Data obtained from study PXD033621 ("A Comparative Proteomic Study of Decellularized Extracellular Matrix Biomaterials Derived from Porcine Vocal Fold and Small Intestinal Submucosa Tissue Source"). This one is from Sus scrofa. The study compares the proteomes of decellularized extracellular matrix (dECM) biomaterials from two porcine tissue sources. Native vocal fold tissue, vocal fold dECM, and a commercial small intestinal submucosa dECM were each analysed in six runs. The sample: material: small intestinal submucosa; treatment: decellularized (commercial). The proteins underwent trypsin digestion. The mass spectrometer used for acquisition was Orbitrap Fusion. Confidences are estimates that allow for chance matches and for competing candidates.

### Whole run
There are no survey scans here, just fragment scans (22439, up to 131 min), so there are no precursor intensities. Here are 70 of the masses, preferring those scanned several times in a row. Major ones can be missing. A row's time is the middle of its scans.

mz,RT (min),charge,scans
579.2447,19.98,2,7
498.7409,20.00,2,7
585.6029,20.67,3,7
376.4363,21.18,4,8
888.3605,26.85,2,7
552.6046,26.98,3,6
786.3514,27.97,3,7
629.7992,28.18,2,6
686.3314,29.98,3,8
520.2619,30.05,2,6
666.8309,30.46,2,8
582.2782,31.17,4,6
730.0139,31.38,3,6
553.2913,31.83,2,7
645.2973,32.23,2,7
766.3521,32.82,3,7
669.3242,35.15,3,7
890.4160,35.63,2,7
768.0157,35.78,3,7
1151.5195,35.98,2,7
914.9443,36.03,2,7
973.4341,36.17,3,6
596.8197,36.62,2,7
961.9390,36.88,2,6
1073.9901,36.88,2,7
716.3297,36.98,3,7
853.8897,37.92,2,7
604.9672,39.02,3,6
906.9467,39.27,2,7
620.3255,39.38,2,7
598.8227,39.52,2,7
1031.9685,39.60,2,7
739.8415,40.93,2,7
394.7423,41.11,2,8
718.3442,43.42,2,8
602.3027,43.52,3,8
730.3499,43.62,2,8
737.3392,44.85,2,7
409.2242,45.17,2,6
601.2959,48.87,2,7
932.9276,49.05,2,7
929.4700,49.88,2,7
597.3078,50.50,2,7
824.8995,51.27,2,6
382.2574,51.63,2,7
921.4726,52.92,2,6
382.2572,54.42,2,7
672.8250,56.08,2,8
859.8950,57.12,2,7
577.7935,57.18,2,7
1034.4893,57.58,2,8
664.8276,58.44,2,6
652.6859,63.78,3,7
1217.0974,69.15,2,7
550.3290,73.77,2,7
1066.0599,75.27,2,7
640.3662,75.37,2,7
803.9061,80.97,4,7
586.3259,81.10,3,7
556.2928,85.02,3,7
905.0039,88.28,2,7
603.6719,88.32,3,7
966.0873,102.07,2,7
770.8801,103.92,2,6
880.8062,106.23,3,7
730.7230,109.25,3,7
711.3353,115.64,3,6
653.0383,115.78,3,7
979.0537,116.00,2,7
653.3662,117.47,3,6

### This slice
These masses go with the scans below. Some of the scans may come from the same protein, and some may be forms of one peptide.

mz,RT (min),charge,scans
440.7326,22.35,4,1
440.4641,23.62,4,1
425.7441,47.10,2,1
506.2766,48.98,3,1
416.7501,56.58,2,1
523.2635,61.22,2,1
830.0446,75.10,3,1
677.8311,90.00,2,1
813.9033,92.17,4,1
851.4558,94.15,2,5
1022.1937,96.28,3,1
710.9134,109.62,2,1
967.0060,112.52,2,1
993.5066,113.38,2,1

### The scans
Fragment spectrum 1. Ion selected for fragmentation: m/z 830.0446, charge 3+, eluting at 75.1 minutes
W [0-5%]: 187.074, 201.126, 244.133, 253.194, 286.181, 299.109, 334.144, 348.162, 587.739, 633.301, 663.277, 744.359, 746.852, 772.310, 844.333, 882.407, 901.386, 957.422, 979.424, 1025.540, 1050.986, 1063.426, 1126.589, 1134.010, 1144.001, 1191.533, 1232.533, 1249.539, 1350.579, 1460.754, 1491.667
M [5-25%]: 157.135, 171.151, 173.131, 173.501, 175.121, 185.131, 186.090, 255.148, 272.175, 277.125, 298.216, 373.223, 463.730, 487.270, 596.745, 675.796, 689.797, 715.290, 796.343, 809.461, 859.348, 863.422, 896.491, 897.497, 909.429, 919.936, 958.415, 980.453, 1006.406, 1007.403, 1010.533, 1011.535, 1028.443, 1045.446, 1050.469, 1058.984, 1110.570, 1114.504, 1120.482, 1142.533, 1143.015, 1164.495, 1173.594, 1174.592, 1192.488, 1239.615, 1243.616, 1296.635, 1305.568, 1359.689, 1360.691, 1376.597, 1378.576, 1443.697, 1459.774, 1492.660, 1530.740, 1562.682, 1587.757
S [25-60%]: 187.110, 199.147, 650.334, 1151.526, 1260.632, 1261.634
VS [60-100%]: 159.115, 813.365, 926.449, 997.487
Potential peptides:
  SVGQYDNHGSFGELALM[+31.9898]YNTPR: 90%
Protein: cAMP-dependent protein kinase type II-alpha regulatory subunit (PRKAR2A, C1PIG4)
Ion assignments: y1 (175.121), y2 (272.175), y3 (373.223), y4 (487.270), y5 (650.334), y6 (813.365), y7 (926.449), y7^2+ (463.730), y8 (997.487), y9 (1110.570), y10 (1239.615), y11 (1296.635), y12 (1443.697), y13 (1530.740), y14 (1587.757), y16^2+ (919.936), y18^2+ (1058.984), y20^2+ (1151.526), b2 (187.110), b3 (244.133), b8 (901.386), b9 (958.415), b10 (1045.446), b12 (1249.539), b13 (1378.576), b13^2+ (689.797), b14 (1491.667), b15 (1562.682), y2-NH3 (255.148), y5-NH3 (633.301), y6-NH3 (796.343), y7-NH3 (909.429), y8-NH3 (980.453), y18-NH3^2+ (1050.469), y19-NH3^2+ (1114.504), y20-H2O^2+ (1142.533), y20-NH3^2+ (1143.015), a2 (159.115), a13 (1350.579), int LA-CO (157.135), int LA (185.131), int GQ (186.090), int GE (187.074), int LM[+31.9898] (277.125), int LAL (298.216), int FGE (334.144), int ALM[+31.9898] (348.162), b14 iso1 (1492.660)

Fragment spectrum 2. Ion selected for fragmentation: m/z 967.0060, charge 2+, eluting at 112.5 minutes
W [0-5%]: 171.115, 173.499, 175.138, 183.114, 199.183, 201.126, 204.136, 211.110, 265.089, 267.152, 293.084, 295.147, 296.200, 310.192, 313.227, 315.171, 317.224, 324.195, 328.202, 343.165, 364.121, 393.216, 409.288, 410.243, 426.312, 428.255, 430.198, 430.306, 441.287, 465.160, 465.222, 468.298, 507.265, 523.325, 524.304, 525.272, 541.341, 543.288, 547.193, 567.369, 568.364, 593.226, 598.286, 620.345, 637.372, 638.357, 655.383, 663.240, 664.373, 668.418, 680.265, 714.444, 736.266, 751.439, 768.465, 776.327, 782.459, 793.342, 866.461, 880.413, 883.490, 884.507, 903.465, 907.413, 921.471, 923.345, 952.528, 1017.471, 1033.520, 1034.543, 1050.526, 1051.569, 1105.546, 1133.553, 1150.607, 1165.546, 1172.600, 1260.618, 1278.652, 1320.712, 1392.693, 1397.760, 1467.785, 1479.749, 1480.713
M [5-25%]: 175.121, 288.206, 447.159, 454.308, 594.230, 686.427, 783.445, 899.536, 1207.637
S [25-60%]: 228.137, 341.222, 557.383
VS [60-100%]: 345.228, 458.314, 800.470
Potential peptides:
  LNIISNLDC[+47.9847]VNEVIGIR: 90%
Protein: Serine/threonine-protein phosphatase 2A 65 kDa regulatory subunit A alpha isoform (PPP2R1A, P54612) (or a close relative)
Ion assignments: y1 (175.121), y2 (288.206), y3 (345.228), y4 (458.314), y5 (557.383), y6 (686.427), y7 (800.470), y8 (899.536), y9 (1050.526), y11 (1278.652), y12 (1392.693), b2 (228.137), b3 (341.222), b4 (454.308), b5 (541.341), b6 (655.383), b7 (768.465), b8 (883.490), b10 (1133.553), y3-NH3 (328.202), y4-NH3 (441.287), y6-H2O (668.418), y7-H2O (782.459), y7-NH3 (783.445), b2-NH3 (211.110), b3-NH3 (324.195), b5-H2O (523.325), b6-H2O (637.372), b6-NH3 (638.357), b7-NH3 (751.439), b9-NH3 (1017.471), a3 (313.227), a4 (426.312), int IG (171.115), int IS-H2O (183.114), int IS (201.126), int ISN (315.171), int NLD (343.165), int NIIS (428.255), int SNLD (430.198)

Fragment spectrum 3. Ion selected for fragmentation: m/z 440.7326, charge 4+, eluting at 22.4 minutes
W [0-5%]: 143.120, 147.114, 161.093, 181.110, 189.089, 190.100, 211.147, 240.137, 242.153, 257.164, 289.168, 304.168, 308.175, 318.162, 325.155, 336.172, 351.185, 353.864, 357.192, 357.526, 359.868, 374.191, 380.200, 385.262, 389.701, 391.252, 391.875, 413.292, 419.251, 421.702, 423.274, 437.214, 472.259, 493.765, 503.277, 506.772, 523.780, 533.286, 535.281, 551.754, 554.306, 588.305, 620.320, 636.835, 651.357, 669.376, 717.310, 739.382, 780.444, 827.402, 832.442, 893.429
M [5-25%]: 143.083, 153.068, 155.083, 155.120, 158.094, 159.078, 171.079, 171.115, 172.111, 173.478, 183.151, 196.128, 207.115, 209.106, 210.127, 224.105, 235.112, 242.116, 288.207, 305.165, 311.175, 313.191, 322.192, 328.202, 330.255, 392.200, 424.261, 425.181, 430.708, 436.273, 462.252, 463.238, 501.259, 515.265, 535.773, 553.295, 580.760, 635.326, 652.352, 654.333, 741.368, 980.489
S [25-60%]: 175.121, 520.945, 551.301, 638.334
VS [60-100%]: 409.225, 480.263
Potential peptides:
  KVAHSEKPGSTSAASFR: 99%
Protein: Vesicle-associated membrane protein-associated protein A (VAPA, A0A5G2RB73)
Ion assignments: y1 (175.121), y2 (322.192), y3 (409.225), y4 (480.263), y5 (551.301), y6 (638.334), y7 (739.382), y10 (980.489), b4 (436.273), b6 (652.352), b7 (780.444), y1-NH3 (158.094), y2-NH3 (305.165), y3-NH3 (392.200), y4-H2O (462.252), y4-NH3 (463.238), y5-H2O (533.286), y6-H2O (620.320), b2-NH3 (211.147), b4-NH3^2+ (210.127), b6-NH3 (635.326), b6-NH3^2+ (318.162), b11-NH3^2+ (553.295), int AA (143.083), int VA-CO (143.120), int PG (155.083), int SA (159.078), int ST-CO (161.093), int ST-H2O (171.079), int VA (171.115), int AH-CO (181.110), int ST (189.089), int SF-CO (207.115), int AH (209.106), int PGS-H2O (224.105), int SF (235.112), int PGS (242.116), int VAH (308.175), int AHSE (425.181)

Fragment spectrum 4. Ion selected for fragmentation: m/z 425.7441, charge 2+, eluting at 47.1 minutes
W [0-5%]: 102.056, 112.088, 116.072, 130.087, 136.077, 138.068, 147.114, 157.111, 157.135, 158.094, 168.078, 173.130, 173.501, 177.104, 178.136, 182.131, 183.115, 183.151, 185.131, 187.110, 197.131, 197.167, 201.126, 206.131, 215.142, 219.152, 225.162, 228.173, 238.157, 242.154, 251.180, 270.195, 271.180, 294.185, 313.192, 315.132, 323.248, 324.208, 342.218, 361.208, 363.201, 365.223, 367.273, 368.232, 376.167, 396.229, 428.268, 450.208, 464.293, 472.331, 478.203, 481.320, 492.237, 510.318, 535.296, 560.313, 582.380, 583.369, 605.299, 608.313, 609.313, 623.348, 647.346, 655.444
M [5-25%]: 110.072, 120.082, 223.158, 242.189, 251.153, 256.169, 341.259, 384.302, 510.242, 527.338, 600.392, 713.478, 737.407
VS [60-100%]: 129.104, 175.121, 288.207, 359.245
Potential peptides:
  LKVC[+47.9847]ALR: 90%
Protein: Large ribosomal subunit protein eL18 (RPL18, Q95342)
Ion assignments: y1 (175.121), y2 (288.207), y3 (359.245), y4 (510.242), y5 (609.313), y6 (737.407), b2 (242.189), b3 (341.259), y1-H2O (157.111), y1-NH3 (158.094), y2-H2O (270.195), y2-NH3 (271.180), y3-NH3 (342.218), b2-NH3 (225.162), b3-H2O (323.248), int AL-CO (157.135), int AL (185.131), int KV (228.173), int KVC[+47.9847]A (450.208), imm. R-NH3 (112.088)

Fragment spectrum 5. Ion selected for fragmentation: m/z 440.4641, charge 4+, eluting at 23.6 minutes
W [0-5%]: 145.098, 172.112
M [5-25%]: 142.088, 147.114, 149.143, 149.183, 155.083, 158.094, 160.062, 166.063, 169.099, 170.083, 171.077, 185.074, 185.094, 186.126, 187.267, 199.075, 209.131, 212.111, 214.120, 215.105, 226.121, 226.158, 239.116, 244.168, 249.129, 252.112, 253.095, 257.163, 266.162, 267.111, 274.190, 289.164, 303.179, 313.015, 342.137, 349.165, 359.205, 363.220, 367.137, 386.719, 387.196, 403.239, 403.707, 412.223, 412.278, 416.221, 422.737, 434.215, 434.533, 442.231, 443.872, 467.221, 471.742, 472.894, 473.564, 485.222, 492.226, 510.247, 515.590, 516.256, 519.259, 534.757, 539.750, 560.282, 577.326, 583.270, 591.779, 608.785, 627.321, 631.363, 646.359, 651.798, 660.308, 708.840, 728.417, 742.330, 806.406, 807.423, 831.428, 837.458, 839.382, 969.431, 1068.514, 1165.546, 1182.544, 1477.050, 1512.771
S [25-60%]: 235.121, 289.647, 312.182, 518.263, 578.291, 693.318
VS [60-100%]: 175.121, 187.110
Potential peptides:
  DVKPHNVM[+31.9898]IDHEHR: 90%
Protein: Casein kinase II subunit alpha (CSNK2A1, A0A5G2R4G4)
Ion assignments: y1 (175.121), y2 (312.182), y4 (578.291), y4^2+ (289.647), y5 (693.318), y6 (806.406), y6^2+ (403.707), y7 (969.431), y7^2+ (485.222), y8 (1068.514), y8^2+ (534.757), y9 (1182.544), y9^2+ (591.779), y10^2+ (660.308), y11^2+ (708.840), y11^3+ (472.894), y12^3+ (515.590), b2 (215.105), b5 (577.326), b5^2+ (289.164), y1-NH3 (158.094), y3-H2O^2+ (212.111), y9-NH3^2+ (583.270), y10-NH3^2+ (651.798), b5-NH3 (560.282), b7-H2O^2+ (386.719), a2 (187.110), int NV-CO (186.126), int NV (214.120), int KP (226.158), int PH (235.121), int HE-CO (239.116), int HN (252.112), int DH (253.095), int HE (267.111), int PHN (349.165), int KPH (363.220)

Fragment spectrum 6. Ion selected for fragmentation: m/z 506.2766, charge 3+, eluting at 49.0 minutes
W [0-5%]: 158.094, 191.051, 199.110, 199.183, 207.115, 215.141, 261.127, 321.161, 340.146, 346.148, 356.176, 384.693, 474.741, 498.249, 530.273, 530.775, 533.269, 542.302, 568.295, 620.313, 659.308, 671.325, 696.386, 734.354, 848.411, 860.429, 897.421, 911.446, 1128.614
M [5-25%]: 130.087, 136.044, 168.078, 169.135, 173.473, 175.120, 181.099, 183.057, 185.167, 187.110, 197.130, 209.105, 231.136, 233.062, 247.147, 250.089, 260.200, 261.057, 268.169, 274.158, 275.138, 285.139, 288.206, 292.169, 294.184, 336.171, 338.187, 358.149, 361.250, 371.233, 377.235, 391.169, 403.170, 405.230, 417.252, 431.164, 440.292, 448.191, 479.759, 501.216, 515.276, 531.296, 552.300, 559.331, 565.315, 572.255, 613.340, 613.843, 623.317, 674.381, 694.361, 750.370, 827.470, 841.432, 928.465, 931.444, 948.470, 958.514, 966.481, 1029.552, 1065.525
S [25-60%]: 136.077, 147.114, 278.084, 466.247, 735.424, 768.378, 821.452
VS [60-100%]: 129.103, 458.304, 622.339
Potential peptides:
  KYPVAHFTDPTLK: 99%
Protein: Serpin domain-containing protein (A0A8D1YTQ7)
Ion assignments: y1 (147.114), y2 (260.200), y3 (361.250), y4 (458.304), y6 (674.381), y7 (821.452), y8 (958.514), y8^2+ (479.759), y9 (1029.552), y9^2+ (515.276), y10 (1128.614), y11^2+ (613.340), b2 (292.169), b5 (559.331), b6 (696.386), b9^2+ (530.273), y1-H2O (129.103), y1-NH3 (130.087), y4-H2O (440.292), b2-H2O (274.158), b5-NH3 (542.302), b11-H2O^2+ (620.313), int PVA (268.169), int AHF (356.176), int PVAH (405.230), int HFTD (501.216), int PVAHF (552.300), imm. Y (136.077), b9^2+ iso1 (530.775), y11^2+ iso1 (613.843)

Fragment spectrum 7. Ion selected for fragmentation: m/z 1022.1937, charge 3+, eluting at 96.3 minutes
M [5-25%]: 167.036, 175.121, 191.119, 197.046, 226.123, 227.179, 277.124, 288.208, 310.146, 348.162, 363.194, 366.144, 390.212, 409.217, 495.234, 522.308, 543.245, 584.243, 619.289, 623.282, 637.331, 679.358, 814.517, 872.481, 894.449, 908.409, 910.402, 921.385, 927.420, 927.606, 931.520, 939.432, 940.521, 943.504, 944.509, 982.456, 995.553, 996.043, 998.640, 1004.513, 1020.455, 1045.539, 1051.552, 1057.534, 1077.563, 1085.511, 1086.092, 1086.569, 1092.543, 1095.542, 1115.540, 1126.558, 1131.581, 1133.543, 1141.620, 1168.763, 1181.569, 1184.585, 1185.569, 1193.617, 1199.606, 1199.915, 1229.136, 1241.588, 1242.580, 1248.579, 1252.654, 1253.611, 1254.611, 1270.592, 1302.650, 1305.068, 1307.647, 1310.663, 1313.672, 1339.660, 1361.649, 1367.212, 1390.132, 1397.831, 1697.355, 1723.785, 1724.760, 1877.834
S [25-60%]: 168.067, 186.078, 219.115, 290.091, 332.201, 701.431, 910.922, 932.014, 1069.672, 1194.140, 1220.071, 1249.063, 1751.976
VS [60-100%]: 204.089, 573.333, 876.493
Potential peptides:
  AFLLM[+31.9898]ASQYQQPQENDVAALLKPISEK: 90%
Protein: Adenylyl cyclase-associated protein (CAP2, A0A4X1VN46)
Ion assignments: y3 (363.194), y5 (573.333), y6 (701.431), y7 (814.517), y8 (927.606), y9 (998.640), y10 (1069.672), y11 (1168.763), y13 (1397.831), y16 (1751.976), y16^2+ (876.493), y17^2+ (940.521), y19^2+ (1086.092), y21^2+ (1193.617), y22^2+ (1229.136), y23^2+ (1310.663), y24^2+ (1367.212), b2 (219.115), b3 (332.201), b6 (679.358), b8 (894.449), b9 (1057.534), b10 (1185.569), y17-H2O^2+ (931.520), y17-NH3^2+ (932.014), y18-H2O^2+ (995.553), y18-NH3^2+ (996.043), y19-NH3^2+ (1077.563), y20-NH3^2+ (1141.620), a2 (191.119), int LM[+31.9898]A (348.162), int LLM[+31.9898] (390.212)

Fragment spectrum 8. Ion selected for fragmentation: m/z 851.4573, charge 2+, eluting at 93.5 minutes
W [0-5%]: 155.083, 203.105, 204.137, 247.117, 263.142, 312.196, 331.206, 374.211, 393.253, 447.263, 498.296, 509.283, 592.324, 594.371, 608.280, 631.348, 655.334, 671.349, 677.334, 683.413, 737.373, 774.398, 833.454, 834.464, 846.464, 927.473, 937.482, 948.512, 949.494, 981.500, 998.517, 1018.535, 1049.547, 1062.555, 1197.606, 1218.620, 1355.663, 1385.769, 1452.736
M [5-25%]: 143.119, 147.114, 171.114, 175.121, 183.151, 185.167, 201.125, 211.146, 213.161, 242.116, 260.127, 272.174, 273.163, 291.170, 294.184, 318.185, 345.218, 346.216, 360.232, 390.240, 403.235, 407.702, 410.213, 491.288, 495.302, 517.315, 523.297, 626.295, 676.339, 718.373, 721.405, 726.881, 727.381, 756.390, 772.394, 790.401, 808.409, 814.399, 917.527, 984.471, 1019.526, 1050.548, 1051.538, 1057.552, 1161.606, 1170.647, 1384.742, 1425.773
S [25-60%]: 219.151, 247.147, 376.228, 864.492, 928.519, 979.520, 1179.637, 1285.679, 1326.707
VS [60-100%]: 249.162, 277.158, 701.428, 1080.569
Potential peptides:
  YIVFVTDYPLTVSGK: 99%
Protein: Medium-chain acyl-CoA ligase ACSF2, mitochondrial (ACSF2, A0A8D1GYE4)
Ion assignments: y1 (147.114), y2 (204.137), y3 (291.170), y4 (390.240), y5 (491.288), y7 (701.428), y8 (864.492), y9 (979.520), y10 (1080.569), y11 (1179.637), y12 (1326.707), y13 (1425.773), b2 (277.158), b3 (376.228), b4 (523.297), y7-H2O (683.413), y10-H2O (1062.555), a2 (249.162), a4 (495.302), int PL-CO (183.151), int IV-CO (185.167), int VT (201.125), int PL (211.146), int IV (213.161), int VF-CO (219.151), int VF (247.147), int PLT-H2O (294.184), int PLT (312.196), int VFV (346.216), int IVF (360.232), int YPL (374.211), int VFVT (447.263), int PLTVS (498.296)
Probably mixed in: AVFVDLEPTVIDEVR/2 at m/z 851.46, with b2 (171.114), y1 (175.121), b3 (318.185), y3 (403.235), y5 (631.348), y8 (928.519), y10 (1170.647), y11 (1285.679), y12 (1384.742)

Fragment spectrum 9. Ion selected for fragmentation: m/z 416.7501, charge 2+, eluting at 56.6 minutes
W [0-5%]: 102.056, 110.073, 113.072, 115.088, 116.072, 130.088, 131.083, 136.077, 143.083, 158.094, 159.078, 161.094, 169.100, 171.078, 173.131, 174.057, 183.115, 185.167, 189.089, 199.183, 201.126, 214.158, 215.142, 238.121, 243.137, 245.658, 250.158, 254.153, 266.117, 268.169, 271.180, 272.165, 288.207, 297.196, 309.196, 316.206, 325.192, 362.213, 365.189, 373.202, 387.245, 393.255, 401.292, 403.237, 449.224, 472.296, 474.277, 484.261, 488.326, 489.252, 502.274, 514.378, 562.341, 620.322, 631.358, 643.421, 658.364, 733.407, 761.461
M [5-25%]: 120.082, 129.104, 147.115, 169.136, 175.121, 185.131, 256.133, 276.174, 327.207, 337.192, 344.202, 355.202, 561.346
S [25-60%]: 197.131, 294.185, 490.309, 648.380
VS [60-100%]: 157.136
Potential peptides:
  ALSAPVFK: 99%
Protein: Serpin domain-containing protein (A0A8D1YTQ7)
Ion assignments: y1 (147.115), y2 (294.185), y3 (393.255), y4 (490.309), y4^2+ (245.658), y5 (561.346), y6 (648.380), y7 (761.461), b2 (185.131), b3 (272.165), y1-H2O (129.104), y1-NH3 (130.088), y2-H2O (276.174), y4-H2O (472.296), y6-NH3 (631.358), b3-H2O (254.153), b4-H2O (325.192), a2 (157.136), int SA-CO (131.083), int SA (159.078), int AP (169.100), int PV-CO (169.136), int LS-CO (173.131), int LS-H2O (183.115), int PV (197.131), int LS (201.126), int SAP-H2O (238.121), int SAP (256.133), int APV (268.169), int PVF (344.202), int SAPV (355.202), imm. F (120.082)

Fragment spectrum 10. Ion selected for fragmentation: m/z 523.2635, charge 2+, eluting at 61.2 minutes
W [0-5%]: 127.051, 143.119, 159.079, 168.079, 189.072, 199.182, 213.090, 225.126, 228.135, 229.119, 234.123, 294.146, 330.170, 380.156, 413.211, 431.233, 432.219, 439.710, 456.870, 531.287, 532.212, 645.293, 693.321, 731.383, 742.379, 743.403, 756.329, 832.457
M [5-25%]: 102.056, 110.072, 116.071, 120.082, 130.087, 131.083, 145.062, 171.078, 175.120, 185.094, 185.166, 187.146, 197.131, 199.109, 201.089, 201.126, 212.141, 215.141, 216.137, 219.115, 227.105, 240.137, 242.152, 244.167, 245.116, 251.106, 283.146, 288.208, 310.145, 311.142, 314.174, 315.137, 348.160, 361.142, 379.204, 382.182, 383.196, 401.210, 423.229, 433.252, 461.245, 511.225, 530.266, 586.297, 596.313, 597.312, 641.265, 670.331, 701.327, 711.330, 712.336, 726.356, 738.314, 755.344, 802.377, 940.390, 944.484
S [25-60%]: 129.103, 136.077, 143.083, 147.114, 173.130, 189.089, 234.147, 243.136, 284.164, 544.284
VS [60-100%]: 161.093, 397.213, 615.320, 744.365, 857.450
Potential peptides:
  TSLEAFYSK: 99%
Protein: Serpin domain-containing protein (A0A8D1YTQ7)
Ion assignments: y1 (147.114), y2 (234.147), y3 (397.213), y4 (544.284), y5 (615.320), y6 (744.365), y7 (857.450), y8 (944.484), b2 (189.089), y1-H2O (129.103), y1-NH3 (130.087), y2-H2O (216.137), y3-H2O (379.204), y5-H2O (597.312), y6-H2O (726.356), b2-H2O (171.078), b3-H2O (284.164), b4-H2O (413.211), a2 (161.093), int SL-CO (173.130), int EA (201.089), int SL (201.126), int LE-CO (215.141), int AF (219.115), int LE-H2O (225.126), int LE (243.136), int YS (251.106), int FY-CO (283.146), int FY (311.142), int LEA (314.174), int SLE (330.170), int EAF (348.160), int AFY (382.182), int SLEA (401.210), int LEAF (461.245), int EAFY (511.225), imm. E (102.056), imm. F (120.082), imm. Y (136.077)

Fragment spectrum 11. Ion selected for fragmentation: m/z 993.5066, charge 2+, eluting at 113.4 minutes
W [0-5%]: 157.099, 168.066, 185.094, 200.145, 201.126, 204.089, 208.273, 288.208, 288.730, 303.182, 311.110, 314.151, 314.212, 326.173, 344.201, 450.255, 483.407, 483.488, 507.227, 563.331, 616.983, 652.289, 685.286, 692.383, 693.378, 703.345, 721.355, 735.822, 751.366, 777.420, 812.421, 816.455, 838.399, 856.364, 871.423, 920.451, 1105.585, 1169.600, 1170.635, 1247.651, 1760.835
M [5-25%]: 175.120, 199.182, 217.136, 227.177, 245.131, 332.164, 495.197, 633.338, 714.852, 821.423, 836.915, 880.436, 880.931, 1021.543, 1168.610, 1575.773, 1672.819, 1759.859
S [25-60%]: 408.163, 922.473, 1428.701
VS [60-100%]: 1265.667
Potential peptides:
  LLSPFM[+31.9898]PFVTEELFQR: 90%
Protein: valine--tRNA ligase (A0A8D1LAQ7)
Ion assignments: y1 (175.120), y2 (303.182), y3 (450.255), y4 (563.331), y5 (692.383), y6 (821.423), y7 (922.473), y8 (1021.543), y9 (1168.610), y10 (1265.667), y10^2+ (633.338), y11 (1428.701), y11^2+ (714.852), y12 (1575.773), y13 (1672.819), y13^2+ (836.915), y14 (1759.859), y14^2+ (880.436), b2 (227.177), b3 (314.212), y10-H2O (1247.651), y14-H2O^2+ (871.423), a2 (199.182), int SP-CO (157.099), int SP (185.094), int LS (201.126), int PF-CO (217.136), int PF (245.131), int FM[+31.9898] (311.110), int SPF-H2O (314.151), int SPF (332.164), int PFV (344.201), int PFM[+31.9898] (408.163), int SPFM[+31.9898] (495.197), int PFM[+31.9898]PF (652.289), y14^2+ iso1 (880.931)

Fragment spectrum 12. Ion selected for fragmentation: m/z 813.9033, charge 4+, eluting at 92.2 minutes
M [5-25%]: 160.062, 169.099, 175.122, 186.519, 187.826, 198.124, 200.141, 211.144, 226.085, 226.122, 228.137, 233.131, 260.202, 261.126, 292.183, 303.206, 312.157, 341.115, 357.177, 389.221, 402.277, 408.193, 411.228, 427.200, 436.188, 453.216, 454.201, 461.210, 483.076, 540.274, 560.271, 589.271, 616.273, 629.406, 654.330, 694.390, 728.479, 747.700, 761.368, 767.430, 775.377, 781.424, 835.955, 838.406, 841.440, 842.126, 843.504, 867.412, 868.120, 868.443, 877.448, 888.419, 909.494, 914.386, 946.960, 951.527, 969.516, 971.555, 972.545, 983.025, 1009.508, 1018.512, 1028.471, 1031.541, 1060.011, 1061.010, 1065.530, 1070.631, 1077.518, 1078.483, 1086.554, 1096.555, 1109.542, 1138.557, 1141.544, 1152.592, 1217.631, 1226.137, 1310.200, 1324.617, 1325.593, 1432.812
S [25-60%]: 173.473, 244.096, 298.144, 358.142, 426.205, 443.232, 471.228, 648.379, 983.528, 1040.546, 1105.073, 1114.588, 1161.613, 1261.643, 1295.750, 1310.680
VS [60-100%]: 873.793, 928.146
Potential peptides:
  GGENIYPAELEDFFHTHPQVQDVQVVGVK: 99%
Protein: Medium-chain acyl-CoA ligase ACSF2, mitochondrial (ACSF2, A0A8D1GYE4)
Ion assignments: y3 (303.206), y4 (402.277), y6 (629.406), y7 (728.479), y8 (843.504), y9 (971.555), y10 (1070.631), y12 (1295.750), y12^2+ (648.379), y13 (1432.812), y14^2+ (767.430), y15^2+ (835.955), y16^2+ (909.494), y17^2+ (983.025), y18^2+ (1040.546), y19^2+ (1105.073), y20^2+ (1161.613), y21^2+ (1226.137), y22^2+ (1261.643), y22^3+ (841.440), y23^3+ (873.793), y24^3+ (928.146), b3 (244.096), b4 (358.142), b5 (471.228), b20^2+ (1141.544), b20^3+ (761.368), y18-H2O^2+ (1031.541), y19-NH3^2+ (1096.555), y21-NH3^2+ (1217.631), b3-H2O (226.085), b4-NH3 (341.115), b5-H2O (453.216), b5-NH3 (454.201), b6-H2O (616.273), a5 (443.232), int PA (169.099), int PQ-CO (198.124), int NI-CO (200.141), int PQ (226.122), int NI (228.137), int YP-CO (233.131), int YP (261.126), int PAE (298.144), int PAEL (411.228), int YPAE (461.210), int PAELE (540.274), y17^2+ iso1 (983.528)

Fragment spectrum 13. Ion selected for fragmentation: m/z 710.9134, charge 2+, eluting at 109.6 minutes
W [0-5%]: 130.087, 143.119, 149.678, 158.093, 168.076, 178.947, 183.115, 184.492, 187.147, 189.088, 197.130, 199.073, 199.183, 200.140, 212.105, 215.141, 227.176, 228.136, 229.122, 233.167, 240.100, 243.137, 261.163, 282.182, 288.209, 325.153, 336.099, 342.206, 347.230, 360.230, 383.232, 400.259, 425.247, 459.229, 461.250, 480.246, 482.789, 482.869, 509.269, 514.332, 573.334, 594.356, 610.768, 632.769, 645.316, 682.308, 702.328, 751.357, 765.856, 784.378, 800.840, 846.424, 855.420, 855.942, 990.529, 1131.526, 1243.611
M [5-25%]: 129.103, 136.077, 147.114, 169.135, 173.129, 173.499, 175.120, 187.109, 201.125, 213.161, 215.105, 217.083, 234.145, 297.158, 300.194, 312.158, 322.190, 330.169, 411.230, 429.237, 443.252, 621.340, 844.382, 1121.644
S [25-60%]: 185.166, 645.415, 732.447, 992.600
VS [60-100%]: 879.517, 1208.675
Potential peptides:
  VLSELFSPLLFR: 99%
Protein: Phosphatidylinositol 3-kinase regulatory subunit alpha (PIK3R1, A0A8D1EZE4)
Ion assignments: y1 (175.120), y2 (322.190), y5 (645.415), y6 (732.447), y7 (879.517), y8 (992.600), y9 (1121.644), y10 (1208.675), b2 (213.161), b3 (300.194), b4 (429.237), y1-NH3 (158.093), b3-H2O (282.182), b4-H2O (411.230), a2 (185.166), int LS-CO (173.129), int LS-H2O (183.115), int SE-CO (189.088), int SE-H2O (199.073), int LL-CO (199.183), int LS (201.125), int EL-CO (215.141), int SE (217.083), int LL (227.176), int LF-CO (233.167), int EL (243.137), int LF (261.163), int LSE-H2O (312.158), int LSE (330.169), int LSEL (443.252)

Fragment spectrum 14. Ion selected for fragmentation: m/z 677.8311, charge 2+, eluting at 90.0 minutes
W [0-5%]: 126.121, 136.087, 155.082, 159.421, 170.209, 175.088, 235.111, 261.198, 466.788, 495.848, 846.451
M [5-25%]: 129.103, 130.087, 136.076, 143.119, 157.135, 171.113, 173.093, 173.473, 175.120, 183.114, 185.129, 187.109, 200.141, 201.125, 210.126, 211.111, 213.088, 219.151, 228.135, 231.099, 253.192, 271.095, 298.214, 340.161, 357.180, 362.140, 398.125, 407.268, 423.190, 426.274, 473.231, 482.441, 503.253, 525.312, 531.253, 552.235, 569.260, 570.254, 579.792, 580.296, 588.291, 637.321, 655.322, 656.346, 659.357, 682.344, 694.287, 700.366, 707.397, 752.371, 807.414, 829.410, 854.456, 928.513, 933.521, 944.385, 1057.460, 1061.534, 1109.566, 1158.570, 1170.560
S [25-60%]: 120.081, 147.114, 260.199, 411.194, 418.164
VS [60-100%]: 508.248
Potential peptides:
  QVETELFPC[+47.9847]LK: 90%
Protein: Aldo-keto reductase family 7 member A2 (AKR7A2, A0A4X1W617)
Ion assignments: y1 (147.114), y2 (260.199), y3 (411.194), y4 (508.248), y5 (655.322), b2 (228.135), b3 (357.180), y1-H2O (129.103), y1-NH3 (130.087), b2-H2O (210.126), b2-NH3 (211.111), b5-H2O (569.260), b6-H2O (682.344), b7-H2O (829.410), a2 (200.141), int PC[+47.9847]L (362.140), int ETEL (473.231), imm. F (120.081)

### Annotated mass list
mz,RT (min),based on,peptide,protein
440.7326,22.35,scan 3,KVAHSEKPGSTSAASFR,VAPA
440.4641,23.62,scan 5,DVKPHNVM[+31.9898]IDHEHR,CSNK2A1
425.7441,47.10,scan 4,LKVC[+47.9847]ALR,RPL18
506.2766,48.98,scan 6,KYPVAHFTDPTLK,Serpin domain-containing protein (A0A8D1YTQ7)
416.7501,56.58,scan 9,ALSAPVFK,Serpin domain-containing protein (A0A8D1YTQ7)
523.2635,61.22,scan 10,TSLEAFYSK,Serpin domain-containing protein (A0A8D1YTQ7)
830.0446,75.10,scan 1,SVGQYDNHGSFGELALM[+31.9898]YNTPR,PRKAR2A
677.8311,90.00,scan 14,QVETELFPC[+47.9847]LK,AKR7A2
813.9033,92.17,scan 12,GGENIYPAELEDFFHTHPQVQDVQVVGVK,ACSF2
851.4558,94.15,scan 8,YIVFVTDYPLTVSGK,ACSF2
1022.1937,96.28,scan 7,AFLLM[+31.9898]ASQYQQPQENDVAALLKPISEK,CAP2
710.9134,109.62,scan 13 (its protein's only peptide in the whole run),VLSELFSPLLFR,PIK3R1 (rests on one peptide)
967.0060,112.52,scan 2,LNIISNLDC[+47.9847]VNEVIGIR,PPP2R1A (or a close relative)
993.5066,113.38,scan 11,LLSPFM[+31.9898]PFVTEELFQR,valine--tRNA ligase (A0A8D1LAQ7)

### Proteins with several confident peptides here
- Scans 6, 9 and 10: 3 peptides of Serpin domain-containing protein (A0A8D1YTQ7). These scans cover residues 350-358, 371-383 and 415-422 of its 542 residues.
- Scans 8 and 12: 2 peptides of Medium-chain acyl-CoA ligase ACSF2, mitochondrial (ACSF2, A0A8D1GYE4). These scans cover residues 642-670 and 711-725 of its 741 residues.